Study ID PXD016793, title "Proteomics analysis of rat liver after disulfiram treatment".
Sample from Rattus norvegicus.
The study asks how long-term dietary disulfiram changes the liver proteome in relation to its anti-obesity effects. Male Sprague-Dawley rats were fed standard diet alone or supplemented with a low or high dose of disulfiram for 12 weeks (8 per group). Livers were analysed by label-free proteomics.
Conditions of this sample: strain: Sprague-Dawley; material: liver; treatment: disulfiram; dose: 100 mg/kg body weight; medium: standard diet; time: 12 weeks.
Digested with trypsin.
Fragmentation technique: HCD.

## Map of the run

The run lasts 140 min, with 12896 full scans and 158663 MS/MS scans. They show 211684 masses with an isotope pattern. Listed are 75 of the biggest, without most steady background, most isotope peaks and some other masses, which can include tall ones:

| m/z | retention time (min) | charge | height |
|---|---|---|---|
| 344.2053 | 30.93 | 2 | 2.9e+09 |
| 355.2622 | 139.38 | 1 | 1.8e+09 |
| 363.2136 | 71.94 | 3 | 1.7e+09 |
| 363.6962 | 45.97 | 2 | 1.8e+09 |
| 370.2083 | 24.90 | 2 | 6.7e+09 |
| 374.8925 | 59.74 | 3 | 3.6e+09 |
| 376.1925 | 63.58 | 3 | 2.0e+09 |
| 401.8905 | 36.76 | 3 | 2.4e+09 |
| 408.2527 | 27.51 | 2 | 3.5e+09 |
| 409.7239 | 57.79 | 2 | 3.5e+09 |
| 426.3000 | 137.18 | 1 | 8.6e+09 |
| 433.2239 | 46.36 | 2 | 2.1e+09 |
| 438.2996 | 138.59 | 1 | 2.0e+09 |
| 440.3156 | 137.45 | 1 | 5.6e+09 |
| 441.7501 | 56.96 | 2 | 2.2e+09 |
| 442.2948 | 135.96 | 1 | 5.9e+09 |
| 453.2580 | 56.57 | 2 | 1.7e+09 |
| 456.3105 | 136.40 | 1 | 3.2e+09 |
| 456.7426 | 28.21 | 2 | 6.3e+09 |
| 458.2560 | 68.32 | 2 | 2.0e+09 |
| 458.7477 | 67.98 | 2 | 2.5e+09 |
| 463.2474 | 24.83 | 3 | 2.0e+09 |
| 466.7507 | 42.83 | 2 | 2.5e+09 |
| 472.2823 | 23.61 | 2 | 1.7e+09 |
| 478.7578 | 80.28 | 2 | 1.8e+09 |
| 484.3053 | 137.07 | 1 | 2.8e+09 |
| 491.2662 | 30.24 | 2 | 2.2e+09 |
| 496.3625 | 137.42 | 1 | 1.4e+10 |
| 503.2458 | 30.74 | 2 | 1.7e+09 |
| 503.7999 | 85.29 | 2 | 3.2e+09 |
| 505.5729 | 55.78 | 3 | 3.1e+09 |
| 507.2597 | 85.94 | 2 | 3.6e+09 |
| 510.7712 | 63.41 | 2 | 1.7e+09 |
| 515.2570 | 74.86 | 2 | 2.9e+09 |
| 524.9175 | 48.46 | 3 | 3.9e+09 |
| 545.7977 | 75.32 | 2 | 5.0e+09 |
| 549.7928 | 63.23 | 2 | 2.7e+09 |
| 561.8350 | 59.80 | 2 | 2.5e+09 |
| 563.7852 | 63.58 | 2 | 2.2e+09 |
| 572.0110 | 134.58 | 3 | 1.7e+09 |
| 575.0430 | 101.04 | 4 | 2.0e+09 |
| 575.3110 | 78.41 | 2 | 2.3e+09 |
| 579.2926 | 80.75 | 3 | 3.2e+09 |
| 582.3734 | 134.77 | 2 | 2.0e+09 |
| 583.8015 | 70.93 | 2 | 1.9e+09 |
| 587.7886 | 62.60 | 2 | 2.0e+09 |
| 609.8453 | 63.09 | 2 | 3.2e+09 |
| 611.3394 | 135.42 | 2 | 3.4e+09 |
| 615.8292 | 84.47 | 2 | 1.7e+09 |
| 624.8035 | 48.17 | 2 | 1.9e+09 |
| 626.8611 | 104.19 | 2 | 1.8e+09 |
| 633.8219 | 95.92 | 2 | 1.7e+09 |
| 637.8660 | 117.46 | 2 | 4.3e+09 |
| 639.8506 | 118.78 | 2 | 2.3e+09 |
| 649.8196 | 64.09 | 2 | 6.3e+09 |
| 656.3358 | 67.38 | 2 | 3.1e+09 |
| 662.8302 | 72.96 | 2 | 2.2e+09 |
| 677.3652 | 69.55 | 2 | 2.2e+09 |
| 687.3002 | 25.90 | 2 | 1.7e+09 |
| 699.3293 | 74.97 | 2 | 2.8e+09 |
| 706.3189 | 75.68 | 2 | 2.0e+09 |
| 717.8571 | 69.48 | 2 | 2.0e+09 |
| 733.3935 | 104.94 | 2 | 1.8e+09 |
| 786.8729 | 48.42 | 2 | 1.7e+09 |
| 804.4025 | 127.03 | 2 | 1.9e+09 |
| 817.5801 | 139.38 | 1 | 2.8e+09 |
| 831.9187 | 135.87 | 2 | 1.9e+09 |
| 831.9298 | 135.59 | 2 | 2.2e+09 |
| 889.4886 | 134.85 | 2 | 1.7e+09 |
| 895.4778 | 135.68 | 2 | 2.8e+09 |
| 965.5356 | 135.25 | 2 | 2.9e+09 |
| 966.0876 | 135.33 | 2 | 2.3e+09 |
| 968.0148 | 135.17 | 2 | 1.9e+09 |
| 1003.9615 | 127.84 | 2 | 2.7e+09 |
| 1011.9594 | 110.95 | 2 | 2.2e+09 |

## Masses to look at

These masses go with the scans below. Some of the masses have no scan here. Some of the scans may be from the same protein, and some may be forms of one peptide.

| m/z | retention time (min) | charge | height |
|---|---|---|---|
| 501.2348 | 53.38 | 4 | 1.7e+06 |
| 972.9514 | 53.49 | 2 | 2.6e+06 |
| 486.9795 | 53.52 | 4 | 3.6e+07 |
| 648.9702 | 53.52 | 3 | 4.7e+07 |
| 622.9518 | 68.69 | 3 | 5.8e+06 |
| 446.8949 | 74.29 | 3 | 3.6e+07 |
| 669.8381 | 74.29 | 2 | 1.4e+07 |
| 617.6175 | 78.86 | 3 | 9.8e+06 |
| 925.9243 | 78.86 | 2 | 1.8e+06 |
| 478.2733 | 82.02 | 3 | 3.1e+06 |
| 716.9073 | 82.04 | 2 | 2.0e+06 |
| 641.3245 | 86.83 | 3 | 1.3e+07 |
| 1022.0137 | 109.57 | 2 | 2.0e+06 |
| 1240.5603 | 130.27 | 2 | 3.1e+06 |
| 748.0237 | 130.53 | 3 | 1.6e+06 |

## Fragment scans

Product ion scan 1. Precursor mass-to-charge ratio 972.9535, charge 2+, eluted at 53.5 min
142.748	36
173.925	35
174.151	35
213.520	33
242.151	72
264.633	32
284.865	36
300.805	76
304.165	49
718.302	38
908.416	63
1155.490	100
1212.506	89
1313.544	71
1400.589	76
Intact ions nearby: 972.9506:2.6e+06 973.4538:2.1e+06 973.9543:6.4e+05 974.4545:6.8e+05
Candidate: LQGFVSTGPPQDSGHSGHH, high
Source protein: SEC14-like lipid binding 4 (Sec14l4, D3ZUU8)
Peak labels:
142.748	36	n/a
173.925	35	n/a
174.151	35	n/a
213.520	33	n/a
242.151	72	b2
264.633	32	n/a
284.865	36	n/a
300.805	76	n/a
304.165	49	int GFV
718.302	38	y7
908.416	63	n/a
1155.490	100	y11
1212.506	89	y12
1313.544	71	y13
1400.589	76	y14

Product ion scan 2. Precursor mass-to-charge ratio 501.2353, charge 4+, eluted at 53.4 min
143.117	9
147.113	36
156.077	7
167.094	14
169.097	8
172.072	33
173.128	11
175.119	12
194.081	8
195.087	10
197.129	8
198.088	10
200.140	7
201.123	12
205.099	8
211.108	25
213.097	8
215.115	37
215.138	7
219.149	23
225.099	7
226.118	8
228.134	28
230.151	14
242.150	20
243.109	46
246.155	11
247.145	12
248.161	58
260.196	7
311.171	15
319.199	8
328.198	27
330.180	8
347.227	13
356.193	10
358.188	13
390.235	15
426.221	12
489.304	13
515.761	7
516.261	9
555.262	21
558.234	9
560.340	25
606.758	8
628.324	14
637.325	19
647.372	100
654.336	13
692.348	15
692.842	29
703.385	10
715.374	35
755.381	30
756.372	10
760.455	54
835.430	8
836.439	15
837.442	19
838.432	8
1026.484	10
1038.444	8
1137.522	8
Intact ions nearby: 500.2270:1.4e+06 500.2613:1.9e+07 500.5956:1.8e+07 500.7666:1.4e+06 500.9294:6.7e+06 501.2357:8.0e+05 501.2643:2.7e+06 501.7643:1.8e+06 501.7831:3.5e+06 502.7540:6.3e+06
Candidate: LQGFVSTGPPQDSGHSGHH[Carbamidomethyl], very low; or LQGFVSTGPPQDSGH[Carbamidomethyl]SGHH, very low; or LQGFVSTGPPQDSGHSGH[Carbamidomethyl]H, very low
Positional isomers that this scan does not fully resolve.
Source protein: SEC14-like lipid binding 4 (Sec14l4, D3ZUU8), if the peptide is right
Peak labels for the leading candidate:
143.117	9	n/a
147.113	36	n/a
156.077	7	n/a
167.094	14	n/a
169.097	8	n/a
172.072	33	n/a
173.128	11	n/a
175.119	12	n/a
194.081	8	n/a
195.087	10	y1-H2O
197.129	8	n/a
198.088	10	n/a
200.140	7	n/a
201.123	12	n/a
205.099	8	n/a
211.108	25	n/a
213.097	8	y1
215.115	37	n/a
215.138	7	n/a
219.149	23	n/a
225.099	7	n/a
226.118	8	n/a
228.134	28	n/a
230.151	14	n/a
242.150	20	b2
243.109	46	n/a
246.155	11	n/a
247.145	12	n/a
248.161	58	n/a
260.196	7	n/a
311.171	15	n/a
319.199	8	n/a
328.198	27	n/a
330.180	8	n/a
347.227	13	n/a
356.193	10	n/a
358.188	13	n/a
390.235	15	n/a
426.221	12	n/a
489.304	13	n/a
515.761	7	n/a
516.261	9	n/a
555.262	21	n/a
558.234	9	y10 2+
560.340	25	n/a
606.758	8	y11 2+
628.324	14	n/a
637.325	19	n/a
647.372	100	n/a
654.336	13	n/a
692.348	15	n/a
692.842	29	n/a
703.385	10	n/a
715.374	35	b7-H2O
755.381	30	n/a
756.372	10	n/a
760.455	54	n/a
835.430	8	n/a
836.439	15	n/a
837.442	19	n/a
838.432	8	n/a
1026.484	10	n/a
1038.444	8	n/a
1137.522	8	n/a

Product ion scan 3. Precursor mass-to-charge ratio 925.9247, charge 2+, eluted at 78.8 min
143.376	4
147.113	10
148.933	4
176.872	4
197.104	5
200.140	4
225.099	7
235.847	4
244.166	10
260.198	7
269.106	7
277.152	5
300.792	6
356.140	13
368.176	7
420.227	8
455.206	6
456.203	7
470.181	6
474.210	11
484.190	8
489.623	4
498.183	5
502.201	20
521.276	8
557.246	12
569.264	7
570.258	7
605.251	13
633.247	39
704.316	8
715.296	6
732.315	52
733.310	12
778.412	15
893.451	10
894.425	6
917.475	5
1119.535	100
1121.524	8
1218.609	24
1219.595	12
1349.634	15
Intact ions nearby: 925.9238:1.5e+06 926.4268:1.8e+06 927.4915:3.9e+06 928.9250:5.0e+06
Candidate: YNSHMVPEDGSLTC[Carbamidomethyl]LK, very high
Source protein: SEC14-like lipid binding 4 (Sec14l4, D3ZUU8)
Peak labels:
143.376	4	n/a
147.113	10	y1
148.933	4	n/a
176.872	4	n/a
197.104	5	int SH-CO
200.140	4	n/a
225.099	7	int SH
235.847	4	n/a
244.166	10	n/a
260.198	7	y2
269.106	7	int HM
277.152	5	n/a
300.792	6	n/a
356.140	13	int SHM
368.176	7	int HMV
420.227	8	y3
455.206	6	int SHMV
456.203	7	n/a
470.181	6	int NSHM
474.210	11	a4
484.190	8	b4-H2O
489.623	4	n/a
498.183	5	n/a
502.201	20	b4
521.276	8	y4
557.246	12	n/a
569.264	7	n/a
570.258	7	n/a
605.251	13	a5
633.247	39	b5
704.316	8	a6
715.296	6	b6-NH3
732.315	52	b6
733.310	12	n/a
778.412	15	y7
893.451	10	y8
894.425	6	n/a
917.475	5	n/a
1119.535	100	y10
1121.524	8	n/a
1218.609	24	y11
1219.595	12	n/a
1349.634	15	y12

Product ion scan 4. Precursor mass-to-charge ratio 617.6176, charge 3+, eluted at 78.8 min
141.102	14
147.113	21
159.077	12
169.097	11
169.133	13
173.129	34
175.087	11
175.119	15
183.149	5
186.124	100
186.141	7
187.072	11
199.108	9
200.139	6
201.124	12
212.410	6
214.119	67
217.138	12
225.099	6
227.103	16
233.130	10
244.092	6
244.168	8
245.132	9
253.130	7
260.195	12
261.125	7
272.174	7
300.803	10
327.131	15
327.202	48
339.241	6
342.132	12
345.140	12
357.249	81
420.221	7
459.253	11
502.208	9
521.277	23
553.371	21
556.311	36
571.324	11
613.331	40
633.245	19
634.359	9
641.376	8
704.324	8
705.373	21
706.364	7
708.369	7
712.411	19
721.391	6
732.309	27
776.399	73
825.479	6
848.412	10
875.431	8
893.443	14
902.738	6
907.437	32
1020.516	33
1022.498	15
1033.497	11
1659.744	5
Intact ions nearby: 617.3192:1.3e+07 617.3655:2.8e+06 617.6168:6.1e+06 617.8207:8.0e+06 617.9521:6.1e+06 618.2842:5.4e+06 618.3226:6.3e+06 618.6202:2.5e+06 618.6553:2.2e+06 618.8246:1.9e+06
The same neutral mass as scan 3, at another charge and at about the same time. The peaks in common include scan 3's b4, b5, b6, y1, y2, y3, y4 and y8.
Candidate: YNSHMVPEDGSLTC[Carbamidomethyl]LK, high
Source protein: SEC14-like lipid binding 4 (Sec14l4, D3ZUU8)
Peak labels:
141.102	14	n/a
147.113	21	y1
159.077	12	n/a
169.097	11	n/a
169.133	13	n/a
173.129	34	n/a
175.087	11	n/a
175.119	15	n/a
183.149	5	n/a
186.124	100	n/a
186.141	7	n/a
187.072	11	n/a
199.108	9	n/a
200.139	6	n/a
201.124	12	n/a
212.410	6	n/a
214.119	67	n/a
217.138	12	n/a
225.099	6	n/a
227.103	16	n/a
233.130	10	n/a
244.092	6	n/a
244.168	8	n/a
245.132	9	n/a
253.130	7	n/a
260.195	12	y2
261.125	7	n/a
272.174	7	n/a
300.803	10	n/a
327.131	15	n/a
327.202	48	n/a
339.241	6	n/a
342.132	12	n/a
345.140	12	n/a
357.249	81	n/a
420.221	7	y3
459.253	11	n/a
502.208	9	b4
521.277	23	y4
553.371	21	n/a
556.311	36	n/a
571.324	11	n/a
613.331	40	n/a
633.245	19	b5
634.359	9	y5
641.376	8	n/a
704.324	8	n/a
705.373	21	n/a
706.364	7	n/a
708.369	7	n/a
712.411	19	n/a
721.391	6	y6
732.309	27	b6
776.399	73	n/a
825.479	6	n/a
848.412	10	n/a
875.431	8	y8-H2O
893.443	14	y8
902.738	6	n/a
907.437	32	n/a
1020.516	33	n/a
1022.498	15	y9
1033.497	11	n/a
1659.744	5	n/a

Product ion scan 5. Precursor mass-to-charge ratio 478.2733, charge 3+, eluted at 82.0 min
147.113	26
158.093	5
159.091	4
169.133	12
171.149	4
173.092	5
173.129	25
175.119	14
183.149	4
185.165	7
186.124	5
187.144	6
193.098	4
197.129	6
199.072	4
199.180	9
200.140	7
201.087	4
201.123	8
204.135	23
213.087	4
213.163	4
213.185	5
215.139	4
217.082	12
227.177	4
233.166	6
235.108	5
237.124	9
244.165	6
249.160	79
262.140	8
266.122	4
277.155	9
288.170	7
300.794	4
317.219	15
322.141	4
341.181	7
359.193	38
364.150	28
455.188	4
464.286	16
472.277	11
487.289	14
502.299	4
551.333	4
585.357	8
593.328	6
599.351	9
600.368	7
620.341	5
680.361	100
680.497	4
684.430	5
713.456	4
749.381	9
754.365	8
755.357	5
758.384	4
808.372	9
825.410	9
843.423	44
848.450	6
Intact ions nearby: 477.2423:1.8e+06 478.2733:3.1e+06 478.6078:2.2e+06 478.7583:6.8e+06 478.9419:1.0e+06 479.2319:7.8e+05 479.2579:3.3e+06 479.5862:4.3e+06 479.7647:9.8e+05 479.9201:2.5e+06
Candidate: KVGYTAEVLLPDK, very high
Source protein: SEC14-like lipid binding 4 (Sec14l4, D3ZUU8)
Peak labels:
147.113	26	y1
158.093	5	n/a
159.091	4	n/a
169.133	12	n/a
171.149	4	n/a
173.092	5	n/a
173.129	25	n/a
175.119	14	n/a
183.149	4	n/a
185.165	7	n/a
186.124	5	n/a
187.144	6	n/a
193.098	4	n/a
197.129	6	n/a
199.072	4	n/a
199.180	9	n/a
200.140	7	n/a
201.087	4	n/a
201.123	8	n/a
204.135	23	n/a
213.087	4	n/a
213.163	4	n/a
213.185	5	n/a
215.139	4	n/a
217.082	12	n/a
227.177	4	n/a
233.166	6	n/a
235.108	5	n/a
237.124	9	n/a
244.165	6	n/a
249.160	79	n/a
262.140	8	y2
266.122	4	n/a
277.155	9	n/a
288.170	7	n/a
300.794	4	n/a
317.219	15	n/a
322.141	4	n/a
341.181	7	y3-H2O
359.193	38	y3
364.150	28	n/a
455.188	4	n/a
464.286	16	n/a
472.277	11	y4
487.289	14	n/a
502.299	4	n/a
551.333	4	n/a
585.357	8	y5
593.328	6	n/a
599.351	9	n/a
600.368	7	n/a
620.341	5	b6
680.361	100	n/a
680.497	4	n/a
684.430	5	y6
713.456	4	n/a
749.381	9	b7
754.365	8	n/a
755.357	5	n/a
758.384	4	n/a
808.372	9	n/a
825.410	9	n/a
843.423	44	n/a
848.450	6	b8
Probably mixed in: LYSEFLGK [z=2] - y2 = 204.135; b2 = 277.155; y3 = 317.219; y4 = 464.286; y5 = 593.328; y6 = 680.361; y7 = 843.423

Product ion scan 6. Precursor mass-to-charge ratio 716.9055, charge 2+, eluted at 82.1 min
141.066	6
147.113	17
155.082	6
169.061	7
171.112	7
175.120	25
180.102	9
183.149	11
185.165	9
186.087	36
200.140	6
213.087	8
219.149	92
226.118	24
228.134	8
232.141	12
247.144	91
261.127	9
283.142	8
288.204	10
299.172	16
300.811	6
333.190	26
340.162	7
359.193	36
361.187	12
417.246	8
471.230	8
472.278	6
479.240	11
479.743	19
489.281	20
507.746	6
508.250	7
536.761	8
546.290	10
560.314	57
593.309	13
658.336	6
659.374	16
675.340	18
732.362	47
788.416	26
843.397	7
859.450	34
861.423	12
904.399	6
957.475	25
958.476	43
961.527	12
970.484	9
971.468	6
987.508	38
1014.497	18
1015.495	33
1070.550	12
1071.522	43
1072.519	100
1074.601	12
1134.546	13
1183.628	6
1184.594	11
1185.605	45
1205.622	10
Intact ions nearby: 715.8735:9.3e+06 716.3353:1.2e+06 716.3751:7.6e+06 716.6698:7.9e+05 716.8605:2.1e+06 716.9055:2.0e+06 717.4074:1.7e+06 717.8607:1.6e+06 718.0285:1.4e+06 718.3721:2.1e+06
Same neutral mass as scan 5, in a different charge state and at about the same time. The peaks in common include scan 5's y1, y3 and y4.
Candidate: KVGYTAEVLLPDK, high
Source protein: SEC14-like lipid binding 4 (Sec14l4, D3ZUU8)
Peak labels:
141.066	6	n/a
147.113	17	y1
155.082	6	n/a
169.061	7	n/a
171.112	7	n/a
175.120	25	n/a
180.102	9	n/a
183.149	11	n/a
185.165	9	n/a
186.087	36	n/a
200.140	6	n/a
213.087	8	n/a
219.149	92	n/a
226.118	24	n/a
228.134	8	n/a
232.141	12	n/a
247.144	91	n/a
261.127	9	n/a
283.142	8	n/a
288.204	10	n/a
299.172	16	n/a
300.811	6	n/a
333.190	26	n/a
340.162	7	n/a
359.193	36	y3
361.187	12	n/a
417.246	8	n/a
471.230	8	n/a
472.278	6	y4
479.240	11	n/a
479.743	19	n/a
489.281	20	n/a
507.746	6	n/a
508.250	7	n/a
536.761	8	n/a
546.290	10	n/a
560.314	57	n/a
593.309	13	n/a
658.336	6	n/a
659.374	16	n/a
675.340	18	n/a
732.362	47	b7-NH3
788.416	26	n/a
843.397	7	n/a
859.450	34	n/a
861.423	12	n/a
904.399	6	n/a
957.475	25	n/a
958.476	43	n/a
961.527	12	b9
970.484	9	n/a
971.468	6	n/a
987.508	38	n/a
1014.497	18	n/a
1015.495	33	n/a
1070.550	12	n/a
1071.522	43	n/a
1072.519	100	n/a
1074.601	12	b10
1134.546	13	n/a
1183.628	6	n/a
1184.594	11	n/a
1185.605	45	n/a
1205.622	10	y11

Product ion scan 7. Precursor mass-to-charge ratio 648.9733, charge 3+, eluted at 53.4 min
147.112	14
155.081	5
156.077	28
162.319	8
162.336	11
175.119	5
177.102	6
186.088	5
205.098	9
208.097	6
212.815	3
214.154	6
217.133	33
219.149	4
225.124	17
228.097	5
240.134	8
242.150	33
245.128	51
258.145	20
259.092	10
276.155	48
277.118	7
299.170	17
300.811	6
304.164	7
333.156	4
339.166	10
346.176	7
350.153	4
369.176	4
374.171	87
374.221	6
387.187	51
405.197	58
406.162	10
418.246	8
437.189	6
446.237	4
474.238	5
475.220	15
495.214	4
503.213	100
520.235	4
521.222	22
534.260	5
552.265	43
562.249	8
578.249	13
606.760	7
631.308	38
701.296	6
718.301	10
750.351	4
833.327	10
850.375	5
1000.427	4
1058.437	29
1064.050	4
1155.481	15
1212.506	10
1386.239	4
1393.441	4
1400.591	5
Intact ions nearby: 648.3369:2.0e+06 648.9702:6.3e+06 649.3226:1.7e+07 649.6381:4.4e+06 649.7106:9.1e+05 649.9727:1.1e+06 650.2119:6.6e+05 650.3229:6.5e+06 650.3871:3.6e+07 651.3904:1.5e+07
The same neutral mass as scan 1, at another charge and at about the same time. Recurring here: that scan's b2, y7, y11, y12 and y14.
Candidate: LQGFVSTGPPQDSGHSGHH, very high
Source protein: SEC14-like lipid binding 4 (Sec14l4, D3ZUU8)
Peak labels:
147.112	14	n/a
155.081	5	n/a
156.077	28	y1
162.319	8	n/a
162.336	11	n/a
175.119	5	n/a
177.102	6	n/a
186.088	5	n/a
205.098	9	n/a
208.097	6	n/a
212.815	3	n/a
214.154	6	a2
217.133	33	n/a
219.149	4	n/a
225.124	17	b2-NH3
228.097	5	n/a
240.134	8	n/a
242.150	33	b2
245.128	51	n/a
258.145	20	n/a
259.092	10	n/a
276.155	48	n/a
277.118	7	n/a
299.170	17	b3
300.811	6	n/a
304.164	7	int GFV
333.156	4	int QGF
339.166	10	n/a
346.176	7	n/a
350.153	4	y3
369.176	4	n/a
374.171	87	n/a
374.221	6	n/a
387.187	51	n/a
405.197	58	n/a
406.162	10	n/a
418.246	8	a4
437.189	6	y4
446.237	4	b4
474.238	5	n/a
475.220	15	n/a
495.214	4	n/a
503.213	100	n/a
520.235	4	n/a
521.222	22	n/a
534.260	5	n/a
552.265	43	n/a
562.249	8	n/a
578.249	13	y11 2+
606.760	7	y12 2+
631.308	38	n/a
701.296	6	n/a
718.301	10	y7
750.351	4	n/a
833.327	10	y8
850.375	5	n/a
1000.427	4	n/a
1058.437	29	y10
1064.050	4	n/a
1155.481	15	y11
1212.506	10	y12
1386.239	4	n/a
1393.441	4	n/a
1400.591	5	y14

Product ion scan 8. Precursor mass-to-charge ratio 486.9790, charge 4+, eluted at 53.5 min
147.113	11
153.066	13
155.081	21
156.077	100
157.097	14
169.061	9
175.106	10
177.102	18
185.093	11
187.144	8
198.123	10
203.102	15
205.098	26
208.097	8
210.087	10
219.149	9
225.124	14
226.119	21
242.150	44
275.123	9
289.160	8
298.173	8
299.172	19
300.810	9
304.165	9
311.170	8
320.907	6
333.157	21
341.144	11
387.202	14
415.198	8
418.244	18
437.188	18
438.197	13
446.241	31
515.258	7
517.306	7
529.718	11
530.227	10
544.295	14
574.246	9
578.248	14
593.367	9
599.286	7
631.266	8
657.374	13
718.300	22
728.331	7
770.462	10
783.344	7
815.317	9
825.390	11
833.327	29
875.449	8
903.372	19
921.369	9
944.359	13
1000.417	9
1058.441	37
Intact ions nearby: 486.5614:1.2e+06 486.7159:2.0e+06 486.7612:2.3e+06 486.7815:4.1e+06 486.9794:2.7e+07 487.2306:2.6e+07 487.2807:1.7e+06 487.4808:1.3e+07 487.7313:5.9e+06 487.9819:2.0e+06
The same neutral mass as scan 7, in a different charge state and at about the same time. Recurring here: that scan's b3, b4, y1, y4, y7, y8, y10 and y11 2+.
Candidate: LQGFVSTGPPQDSGHSGHH, very high
Source protein: SEC14-like lipid binding 4 (Sec14l4, D3ZUU8)
Peak labels:
147.113	11	n/a
153.066	13	n/a
155.081	21	int GP
156.077	100	y1
157.097	14	n/a
169.061	9	n/a
175.106	10	n/a
177.102	18	int GF-CO
185.093	11	n/a
187.144	8	n/a
198.123	10	int PQ-CO
203.102	15	n/a
205.098	26	int GF
208.097	8	n/a
210.087	10	n/a
219.149	9	n/a
225.124	14	b2-NH3
226.119	21	int PQ
242.150	44	b2
275.123	9	y2-H2O
289.160	8	n/a
298.173	8	n/a
299.172	19	b3
300.810	9	n/a
304.165	9	int GFV
311.170	8	n/a
320.907	6	n/a
333.157	21	int QGF
341.144	11	int PQD
387.202	14	n/a
415.198	8	n/a
418.244	18	a4
437.188	18	y4
438.197	13	int PPQD
446.241	31	b4
515.258	7	n/a
517.306	7	n/a
529.718	11	y10 2+
530.227	10	n/a
544.295	14	n/a
574.246	9	y5
578.248	14	y11 2+
593.367	9	n/a
599.286	7	n/a
631.266	8	y6
657.374	13	n/a
718.300	22	y7
728.331	7	n/a
770.462	10	n/a
783.344	7	n/a
815.317	9	y8-H2O
825.390	11	n/a
833.327	29	y8
875.449	8	n/a
903.372	19	n/a
921.369	9	n/a
944.359	13	y9-NH3
1000.417	9	n/a
1058.441	37	y10

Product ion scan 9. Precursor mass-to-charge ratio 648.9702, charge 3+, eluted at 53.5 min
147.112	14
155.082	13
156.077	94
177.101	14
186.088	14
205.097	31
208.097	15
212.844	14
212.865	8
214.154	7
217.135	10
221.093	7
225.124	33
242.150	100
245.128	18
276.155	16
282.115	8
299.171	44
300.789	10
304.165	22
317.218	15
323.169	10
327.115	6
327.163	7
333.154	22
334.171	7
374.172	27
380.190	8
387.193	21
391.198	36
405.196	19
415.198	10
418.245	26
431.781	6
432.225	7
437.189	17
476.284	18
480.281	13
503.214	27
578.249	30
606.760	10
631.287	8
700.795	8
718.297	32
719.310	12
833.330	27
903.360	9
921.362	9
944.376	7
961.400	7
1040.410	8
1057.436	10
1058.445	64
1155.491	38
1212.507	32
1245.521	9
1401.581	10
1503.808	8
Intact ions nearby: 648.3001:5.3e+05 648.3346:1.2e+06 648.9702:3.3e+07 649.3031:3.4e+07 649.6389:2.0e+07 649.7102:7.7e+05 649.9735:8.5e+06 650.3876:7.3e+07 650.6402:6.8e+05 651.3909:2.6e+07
Same neutral mass as scan 8, in a different charge state and at about the same time. Shared peaks include scan 8's b2, b3, y1, y4, y7, y8, y10 and y11 2+.
Candidate: LQGFVSTGPPQDSGHSGHH, very high
Source protein: SEC14-like lipid binding 4 (Sec14l4, D3ZUU8)
Peak labels:
147.112	14	n/a
155.082	13	int GP
156.077	94	y1
177.101	14	int GF-CO
186.088	14	int QG
205.097	31	int GF
208.097	15	n/a
212.844	14	n/a
212.865	8	n/a
214.154	7	a2
217.135	10	n/a
221.093	7	n/a
225.124	33	b2-NH3
242.150	100	b2
245.128	18	n/a
276.155	16	n/a
282.115	8	n/a
299.171	44	b3
300.789	10	n/a
304.165	22	int GFV
317.218	15	n/a
323.169	10	int PPQ
327.115	6	n/a
327.163	7	n/a
333.154	22	int QGF
334.171	7	n/a
374.172	27	n/a
380.190	8	int GPPQ
387.193	21	n/a
391.198	36	int GFVS
405.196	19	n/a
415.198	10	n/a
418.245	26	n/a
431.781	6	n/a
432.225	7	int QGFV
437.189	17	y4
476.284	18	n/a
480.281	13	n/a
503.214	27	n/a
578.249	30	y11 2+
606.760	10	y12 2+
631.287	8	n/a
700.795	8	y14 2+
718.297	32	y7
719.310	12	n/a
833.330	27	y8
903.360	9	n/a
921.362	9	n/a
944.376	7	y9-NH3
961.400	7	y9
1040.410	8	n/a
1057.436	10	n/a
1058.445	64	y10
1155.491	38	y11
1212.507	32	y12
1245.521	9	n/a
1401.581	10	n/a
1503.808	8	n/a

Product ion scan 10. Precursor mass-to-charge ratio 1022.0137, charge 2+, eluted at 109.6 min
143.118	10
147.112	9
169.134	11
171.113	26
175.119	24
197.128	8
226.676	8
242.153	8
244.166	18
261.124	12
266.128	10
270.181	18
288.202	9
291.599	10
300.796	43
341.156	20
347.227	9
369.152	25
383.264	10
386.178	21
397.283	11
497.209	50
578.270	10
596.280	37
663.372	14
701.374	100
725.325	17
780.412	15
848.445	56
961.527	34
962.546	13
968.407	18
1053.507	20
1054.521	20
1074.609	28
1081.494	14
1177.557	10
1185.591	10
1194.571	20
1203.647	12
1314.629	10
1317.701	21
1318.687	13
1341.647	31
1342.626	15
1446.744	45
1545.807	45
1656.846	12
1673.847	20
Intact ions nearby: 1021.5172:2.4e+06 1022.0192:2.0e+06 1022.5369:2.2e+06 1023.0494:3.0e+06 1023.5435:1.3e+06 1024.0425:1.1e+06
Candidate: GSSHQVENEILFPGC[Carbamidomethyl]VLR as its M+1 isotope, very high
Source protein: SEC14-like lipid binding 4 (Sec14l4, D3ZUU8)
Peak labels:
143.118	10	n/a
147.112	9	n/a
169.134	11	n/a
171.113	26	n/a
175.119	24	y1
197.128	8	n/a
226.676	8	n/a
242.153	8	n/a
244.166	18	n/a
261.124	12	n/a
266.128	10	n/a
270.181	18	n/a
288.202	9	y2
291.599	10	n/a
300.796	43	n/a
341.156	20	a4
347.227	9	n/a
369.152	25	b4
383.264	10	n/a
386.178	21	n/a
397.283	11	n/a
497.209	50	b5
578.270	10	b6-H2O
596.280	37	b6
663.372	14	n/a
701.374	100	y6
725.325	17	b7
780.412	15	n/a
848.445	56	y7
961.527	34	y8
962.546	13	n/a
968.407	18	b9
1053.507	20	n/a
1054.521	20	n/a
1074.609	28	y9
1081.494	14	b10
1177.557	10	b11-NH3
1185.591	10	n/a
1194.571	20	b11
1203.647	12	y10
1314.629	10	n/a
1317.701	21	y11
1318.687	13	n/a
1341.647	31	b12
1342.626	15	n/a
1446.744	45	y12
1545.807	45	y13
1656.846	12	y14-NH3
1673.847	20	y14

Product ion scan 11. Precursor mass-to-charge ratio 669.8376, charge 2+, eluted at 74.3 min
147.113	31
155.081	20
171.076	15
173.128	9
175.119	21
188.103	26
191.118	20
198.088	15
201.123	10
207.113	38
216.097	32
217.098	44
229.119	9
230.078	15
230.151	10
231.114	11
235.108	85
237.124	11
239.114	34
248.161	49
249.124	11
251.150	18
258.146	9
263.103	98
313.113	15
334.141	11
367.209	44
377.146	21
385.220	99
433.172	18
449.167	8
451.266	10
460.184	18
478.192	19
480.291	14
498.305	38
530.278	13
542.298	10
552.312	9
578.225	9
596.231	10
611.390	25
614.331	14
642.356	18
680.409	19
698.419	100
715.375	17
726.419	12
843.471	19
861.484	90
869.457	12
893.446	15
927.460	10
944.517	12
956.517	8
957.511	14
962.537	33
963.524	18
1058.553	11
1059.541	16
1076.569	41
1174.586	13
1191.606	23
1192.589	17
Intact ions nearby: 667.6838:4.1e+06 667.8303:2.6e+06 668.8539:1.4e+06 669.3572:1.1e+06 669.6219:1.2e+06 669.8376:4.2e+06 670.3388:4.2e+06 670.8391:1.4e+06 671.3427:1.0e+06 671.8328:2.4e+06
Candidate: FDNTYSLLHTK, very high
Source protein: SEC14-like lipid binding 4 (Sec14l4, D3ZUU8)
Peak labels:
147.113	31	y1
155.081	20	n/a
171.076	15	n/a
173.128	9	int SL-CO
175.119	21	n/a
188.103	26	int NT-CO
191.118	20	n/a
198.088	15	int NT-H2O
201.123	10	int SL
207.113	38	n/a
216.097	32	int NT
217.098	44	n/a
229.119	9	n/a
230.078	15	int DN
230.151	10	y2-H2O
231.114	11	n/a
235.108	85	a2
237.124	11	n/a
239.114	34	int HT
248.161	49	y2
249.124	11	n/a
251.150	18	int LH
258.146	9	n/a
263.103	98	b2
313.113	15	n/a
334.141	11	n/a
367.209	44	y3-H2O
377.146	21	b3
385.220	99	y3
433.172	18	n/a
449.167	8	n/a
451.266	10	int SLLH
460.184	18	b4-H2O
478.192	19	b4
480.291	14	y4-H2O
498.305	38	y4
530.278	13	y9-NH3 2+
542.298	10	n/a
552.312	9	n/a
578.225	9	n/a
596.231	10	n/a
611.390	25	y5
614.331	14	n/a
642.356	18	n/a
680.409	19	y6-H2O
698.419	100	y6
715.375	17	n/a
726.419	12	n/a
843.471	19	y7-H2O
861.484	90	y7
869.457	12	n/a
893.446	15	n/a
927.460	10	n/a
944.517	12	y8-H2O
956.517	8	n/a
957.511	14	n/a
962.537	33	y8
963.524	18	n/a
1058.553	11	n/a
1059.541	16	y9-NH3
1076.569	41	y9
1174.586	13	n/a
1191.606	23	y10
1192.589	17	n/a

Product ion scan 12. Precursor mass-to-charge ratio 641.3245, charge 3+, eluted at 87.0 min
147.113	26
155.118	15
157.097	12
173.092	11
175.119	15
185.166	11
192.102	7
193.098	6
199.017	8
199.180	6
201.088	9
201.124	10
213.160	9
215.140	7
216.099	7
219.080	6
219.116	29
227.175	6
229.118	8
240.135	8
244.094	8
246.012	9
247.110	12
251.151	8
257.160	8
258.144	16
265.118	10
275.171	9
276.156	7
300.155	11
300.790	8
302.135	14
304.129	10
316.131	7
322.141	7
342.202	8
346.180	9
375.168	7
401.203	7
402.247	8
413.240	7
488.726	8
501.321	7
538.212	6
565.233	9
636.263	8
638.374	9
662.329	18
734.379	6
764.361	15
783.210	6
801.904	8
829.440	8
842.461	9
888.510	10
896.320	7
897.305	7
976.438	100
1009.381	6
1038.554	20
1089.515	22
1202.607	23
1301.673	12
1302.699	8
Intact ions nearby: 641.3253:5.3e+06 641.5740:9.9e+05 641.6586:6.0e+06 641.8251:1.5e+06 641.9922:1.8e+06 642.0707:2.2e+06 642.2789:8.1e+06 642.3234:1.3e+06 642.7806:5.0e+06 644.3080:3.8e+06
Candidate: VGYTAEVLLPDKAC[Carbamidomethyl]EEK, very high
Source protein: SEC14-like lipid binding 4 (Sec14l4, D3ZUU8)
Peak labels:
147.113	26	y1
155.118	15	n/a
157.097	12	b2
173.092	11	n/a
175.119	15	n/a
185.166	11	n/a
192.102	7	n/a
193.098	6	n/a
199.017	8	n/a
199.180	6	n/a
201.088	9	n/a
201.124	10	n/a
213.160	9	n/a
215.140	7	n/a
216.099	7	n/a
219.080	6	n/a
219.116	29	n/a
227.175	6	n/a
229.118	8	n/a
240.135	8	n/a
244.094	8	n/a
246.012	9	n/a
247.110	12	n/a
251.151	8	n/a
257.160	8	n/a
258.144	16	y2-H2O
265.118	10	n/a
275.171	9	n/a
276.156	7	y2
300.155	11	int AEV
300.790	8	n/a
302.135	14	int TAE
304.129	10	int GYT-H2O
316.131	7	n/a
322.141	7	int GYT
342.202	8	int EVL
346.180	9	n/a
375.168	7	n/a
401.203	7	int TAEV
402.247	8	n/a
413.240	7	int AEVL
488.726	8	y8 2+
501.321	7	n/a
538.212	6	n/a
565.233	9	y4
636.263	8	y5
638.374	9	n/a
662.329	18	n/a
734.379	6	n/a
764.361	15	y6
783.210	6	n/a
801.904	8	y14 2+
829.440	8	n/a
842.461	9	n/a
888.510	10	n/a
896.320	7	n/a
897.305	7	n/a
976.438	100	y8
1009.381	6	n/a
1038.554	20	n/a
1089.515	22	y9
1202.607	23	y10
1301.673	12	y11
1302.699	8	n/a
Probably mixed in: M[Oxidation]VVNEGADGGQSVYHIHLHVLGGR [z=4] - y1 = 175.119; b2 = 247.110; b3 = 346.180; y4 = 402.247; y6 = 638.374; y8 = 888.510

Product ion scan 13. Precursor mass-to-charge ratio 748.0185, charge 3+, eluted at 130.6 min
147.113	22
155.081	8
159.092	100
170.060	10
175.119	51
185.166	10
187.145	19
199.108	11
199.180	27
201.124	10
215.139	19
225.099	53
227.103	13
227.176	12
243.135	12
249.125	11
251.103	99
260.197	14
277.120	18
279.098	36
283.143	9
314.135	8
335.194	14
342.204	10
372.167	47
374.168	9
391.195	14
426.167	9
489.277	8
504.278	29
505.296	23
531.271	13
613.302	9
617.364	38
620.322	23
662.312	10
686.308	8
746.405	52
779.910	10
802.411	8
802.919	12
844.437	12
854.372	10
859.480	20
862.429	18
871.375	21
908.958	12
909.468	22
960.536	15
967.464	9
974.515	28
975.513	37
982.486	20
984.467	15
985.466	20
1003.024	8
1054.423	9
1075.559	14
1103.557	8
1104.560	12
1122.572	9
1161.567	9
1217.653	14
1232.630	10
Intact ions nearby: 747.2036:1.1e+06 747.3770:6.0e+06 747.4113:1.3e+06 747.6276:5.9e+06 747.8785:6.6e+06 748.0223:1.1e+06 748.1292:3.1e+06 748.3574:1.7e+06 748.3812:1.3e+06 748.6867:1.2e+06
Candidate: DYFEEYGKIDTIEIITDR with a sodium ion in place of a proton (+21.982 Da) (unlocalised), high
Source protein: Heterogeneous nuclear ribonucleoproteins A2/B1 (Hnrnpa2b1, A7VJC2)
Peak labels:
147.113	22	n/a
155.081	8	n/a
159.092	100	n/a
170.060	10	n/a
175.119	51	y1
185.166	10	n/a
187.145	19	n/a
199.108	11	n/a
199.180	27	n/a
201.124	10	n/a
215.139	19	n/a
225.099	53	n/a
227.103	13	n/a
227.176	12	n/a
243.135	12	n/a
249.125	11	n/a
251.103	99	a2
260.197	14	n/a
277.120	18	n/a
279.098	36	b2
283.143	9	n/a
314.135	8	n/a
335.194	14	n/a
342.204	10	n/a
372.167	47	n/a
374.168	9	y3-NH3
391.195	14	y3
426.167	9	b3
489.277	8	n/a
504.278	29	y4
505.296	23	n/a
531.271	13	n/a
613.302	9	n/a
617.364	38	y5
620.322	23	n/a
662.312	10	n/a
686.308	8	n/a
746.405	52	y6
779.910	10	n/a
802.411	8	n/a
802.919	12	n/a
844.437	12	y14 2+
854.372	10	n/a
859.480	20	y7
862.429	18	n/a
871.375	21	n/a
908.958	12	y15 2+
909.468	22	y15 2+ M+1
960.536	15	y8
967.464	9	n/a
974.515	28	n/a
975.513	37	n/a
982.486	20	y16 2+
984.467	15	n/a
985.466	20	n/a
1003.024	8	n/a
1054.423	9	b8
1075.559	14	y9
1103.557	8	n/a
1104.560	12	n/a
1122.572	9	n/a
1161.567	9	n/a
1217.653	14	n/a
1232.630	10	n/a

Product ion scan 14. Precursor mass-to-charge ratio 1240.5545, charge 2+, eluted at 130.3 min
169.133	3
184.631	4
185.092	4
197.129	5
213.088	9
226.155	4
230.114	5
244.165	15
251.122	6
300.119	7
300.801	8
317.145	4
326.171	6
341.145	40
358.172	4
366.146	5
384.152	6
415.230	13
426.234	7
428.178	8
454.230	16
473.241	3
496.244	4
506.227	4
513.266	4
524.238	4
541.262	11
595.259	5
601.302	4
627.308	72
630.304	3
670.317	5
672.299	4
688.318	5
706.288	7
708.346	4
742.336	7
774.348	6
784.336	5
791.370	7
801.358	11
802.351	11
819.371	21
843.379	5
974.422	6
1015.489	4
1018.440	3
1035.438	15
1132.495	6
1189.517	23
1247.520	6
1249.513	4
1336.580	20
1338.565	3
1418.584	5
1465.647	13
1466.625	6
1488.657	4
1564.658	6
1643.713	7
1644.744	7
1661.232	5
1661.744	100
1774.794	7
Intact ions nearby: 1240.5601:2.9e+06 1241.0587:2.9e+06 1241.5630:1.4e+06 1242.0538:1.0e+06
Candidate: FMSPDQLPVEFGGTMTDPDGNPK, very high
Source protein: SEC14-like lipid binding 4 (Sec14l4, D3ZUU8)
Peak labels:
169.133	3	int PV-CO
184.631	4	n/a
185.092	4	int SP
197.129	5	int PV
213.088	9	int PD
226.155	4	y2-H2O
230.114	5	n/a
244.165	15	y2
251.122	6	a2
300.119	7	int SPD
300.801	8	n/a
317.145	4	n/a
326.171	6	int PVE
341.145	40	int PDQ
358.172	4	n/a
366.146	5	b3
384.152	6	int PDGN
415.230	13	y4
426.234	7	n/a
428.178	8	int SPDQ
454.230	16	int PDQL
473.241	3	int PVEF
496.244	4	n/a
506.227	4	n/a
513.266	4	n/a
524.238	4	n/a
541.262	11	n/a
595.259	5	y12 2+
601.302	4	n/a
627.308	72	y6
630.304	3	n/a
670.317	5	n/a
672.299	4	n/a
688.318	5	n/a
706.288	7	b6
708.346	4	n/a
742.336	7	y7
774.348	6	n/a
784.336	5	n/a
791.370	7	a7
801.358	11	b7-H2O
802.351	11	b7-NH3
819.371	21	b7
843.379	5	y8
974.422	6	y9
1015.489	4	b9
1018.440	3	n/a
1035.438	15	n/a
1132.495	6	y11
1189.517	23	y12
1247.520	6	n/a
1249.513	4	n/a
1336.580	20	y13
1338.565	3	n/a
1418.584	5	n/a
1465.647	13	n/a
1466.625	6	n/a
1488.657	4	n/a
1564.658	6	n/a
1643.713	7	n/a
1644.744	7	n/a
1661.232	5	n/a
1661.744	100	y16
1774.794	7	n/a

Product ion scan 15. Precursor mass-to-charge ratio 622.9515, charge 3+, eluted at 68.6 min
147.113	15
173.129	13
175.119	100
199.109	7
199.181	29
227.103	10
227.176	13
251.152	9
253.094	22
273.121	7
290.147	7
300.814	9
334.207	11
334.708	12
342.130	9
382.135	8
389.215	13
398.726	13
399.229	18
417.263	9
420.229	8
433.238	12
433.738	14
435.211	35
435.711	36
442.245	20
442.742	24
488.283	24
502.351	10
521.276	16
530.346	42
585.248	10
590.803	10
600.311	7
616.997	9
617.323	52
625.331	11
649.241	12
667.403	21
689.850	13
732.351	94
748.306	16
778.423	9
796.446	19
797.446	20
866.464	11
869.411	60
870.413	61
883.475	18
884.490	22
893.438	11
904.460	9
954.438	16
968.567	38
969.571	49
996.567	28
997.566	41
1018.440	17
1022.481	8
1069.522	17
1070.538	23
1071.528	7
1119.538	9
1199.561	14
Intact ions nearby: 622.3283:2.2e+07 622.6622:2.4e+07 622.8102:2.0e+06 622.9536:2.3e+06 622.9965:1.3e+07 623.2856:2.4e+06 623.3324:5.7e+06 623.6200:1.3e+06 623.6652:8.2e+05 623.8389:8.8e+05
Compared with scan 3, this peptide measures about 16.00 Da heavier. Recurring here: that scan's y1, y3, y4, y7, y8 and y10. Moved by the same mass: scan 3's b5 to 649.241, b6 to 748.306.
Candidate: YNSHM[Oxidation]VPEDGSLTC[Carbamidomethyl]LK, high
Source protein: SEC14-like lipid binding 4 (Sec14l4, D3ZUU8)
Peak labels:
147.113	15	y1
173.129	13	n/a
175.119	100	n/a
199.109	7	n/a
199.181	29	n/a
227.103	10	n/a
227.176	13	n/a
251.152	9	n/a
253.094	22	n/a
273.121	7	n/a
290.147	7	n/a
300.814	9	n/a
334.207	11	n/a
334.708	12	n/a
342.130	9	n/a
382.135	8	n/a
389.215	13	n/a
398.726	13	n/a
399.229	18	n/a
417.263	9	n/a
420.229	8	y3
433.238	12	n/a
433.738	14	n/a
435.211	35	n/a
435.711	36	n/a
442.245	20	n/a
442.742	24	n/a
488.283	24	n/a
502.351	10	n/a
521.276	16	y4
530.346	42	n/a
585.248	10	n/a
590.803	10	n/a
600.311	7	n/a
616.997	9	n/a
617.323	52	n/a
625.331	11	n/a
649.241	12	b5
667.403	21	n/a
689.850	13	n/a
732.351	94	n/a
748.306	16	b6
778.423	9	y7
796.446	19	n/a
797.446	20	n/a
866.464	11	n/a
869.411	60	n/a
870.413	61	n/a
883.475	18	n/a
884.490	22	n/a
893.438	11	y8
904.460	9	n/a
954.438	16	n/a
968.567	38	n/a
969.571	49	n/a
996.567	28	n/a
997.566	41	n/a
1018.440	17	n/a
1022.481	8	y9
1069.522	17	n/a
1070.538	23	n/a
1071.528	7	n/a
1119.538	9	y10
1199.561	14	n/a

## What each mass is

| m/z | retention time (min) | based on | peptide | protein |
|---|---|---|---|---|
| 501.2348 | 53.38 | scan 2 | LQGFVSTGPPQDSGHSGHH[Carbamidomethyl] (only a guess) | Sec14l4, if the peptide is right |
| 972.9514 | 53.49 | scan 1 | LQGFVSTGPPQDSGHSGHH | Sec14l4 |
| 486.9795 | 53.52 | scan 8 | LQGFVSTGPPQDSGHSGHH | Sec14l4 |
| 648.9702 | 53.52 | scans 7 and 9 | LQGFVSTGPPQDSGHSGHH | Sec14l4 |
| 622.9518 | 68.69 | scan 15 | YNSHM[Oxidation]VPEDGSLTC[Carbamidomethyl]LK | Sec14l4 |
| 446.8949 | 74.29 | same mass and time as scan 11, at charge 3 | FDNTYSLLHTK | Sec14l4 |
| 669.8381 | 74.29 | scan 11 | FDNTYSLLHTK | Sec14l4 |
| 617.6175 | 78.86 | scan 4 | YNSHMVPEDGSLTC[Carbamidomethyl]LK | Sec14l4 |
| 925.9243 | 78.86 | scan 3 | YNSHMVPEDGSLTC[Carbamidomethyl]LK | Sec14l4 |
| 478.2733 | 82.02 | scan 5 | KVGYTAEVLLPDK | Sec14l4 |
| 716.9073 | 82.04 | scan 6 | KVGYTAEVLLPDK | Sec14l4 |
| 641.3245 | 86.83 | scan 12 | VGYTAEVLLPDKAC[Carbamidomethyl]EEK | Sec14l4 |
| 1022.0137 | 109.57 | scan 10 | GSSHQVENEILFPGC[Carbamidomethyl]VLR as its M+1 isotope | Sec14l4 |
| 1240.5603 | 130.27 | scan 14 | FMSPDQLPVEFGGTMTDPDGNPK | Sec14l4 |
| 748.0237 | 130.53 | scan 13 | DYFEEYGKIDTIEIITDR + a sodium ion in place of a proton (+21.982 Da) (site open) | Hnrnpa2b1 |

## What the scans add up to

- Scans 1, 3, 4, 5, 6, 7, 8, 9, 10, 11, 12, 14 and 15: 7 peptides of SEC14-like lipid binding 4 (Sec14l4, D3ZUU8). These scans cover residues 231-253, 287-304, 342-357 and 365-412 of its 412 residues. Scan 2 may belong here too.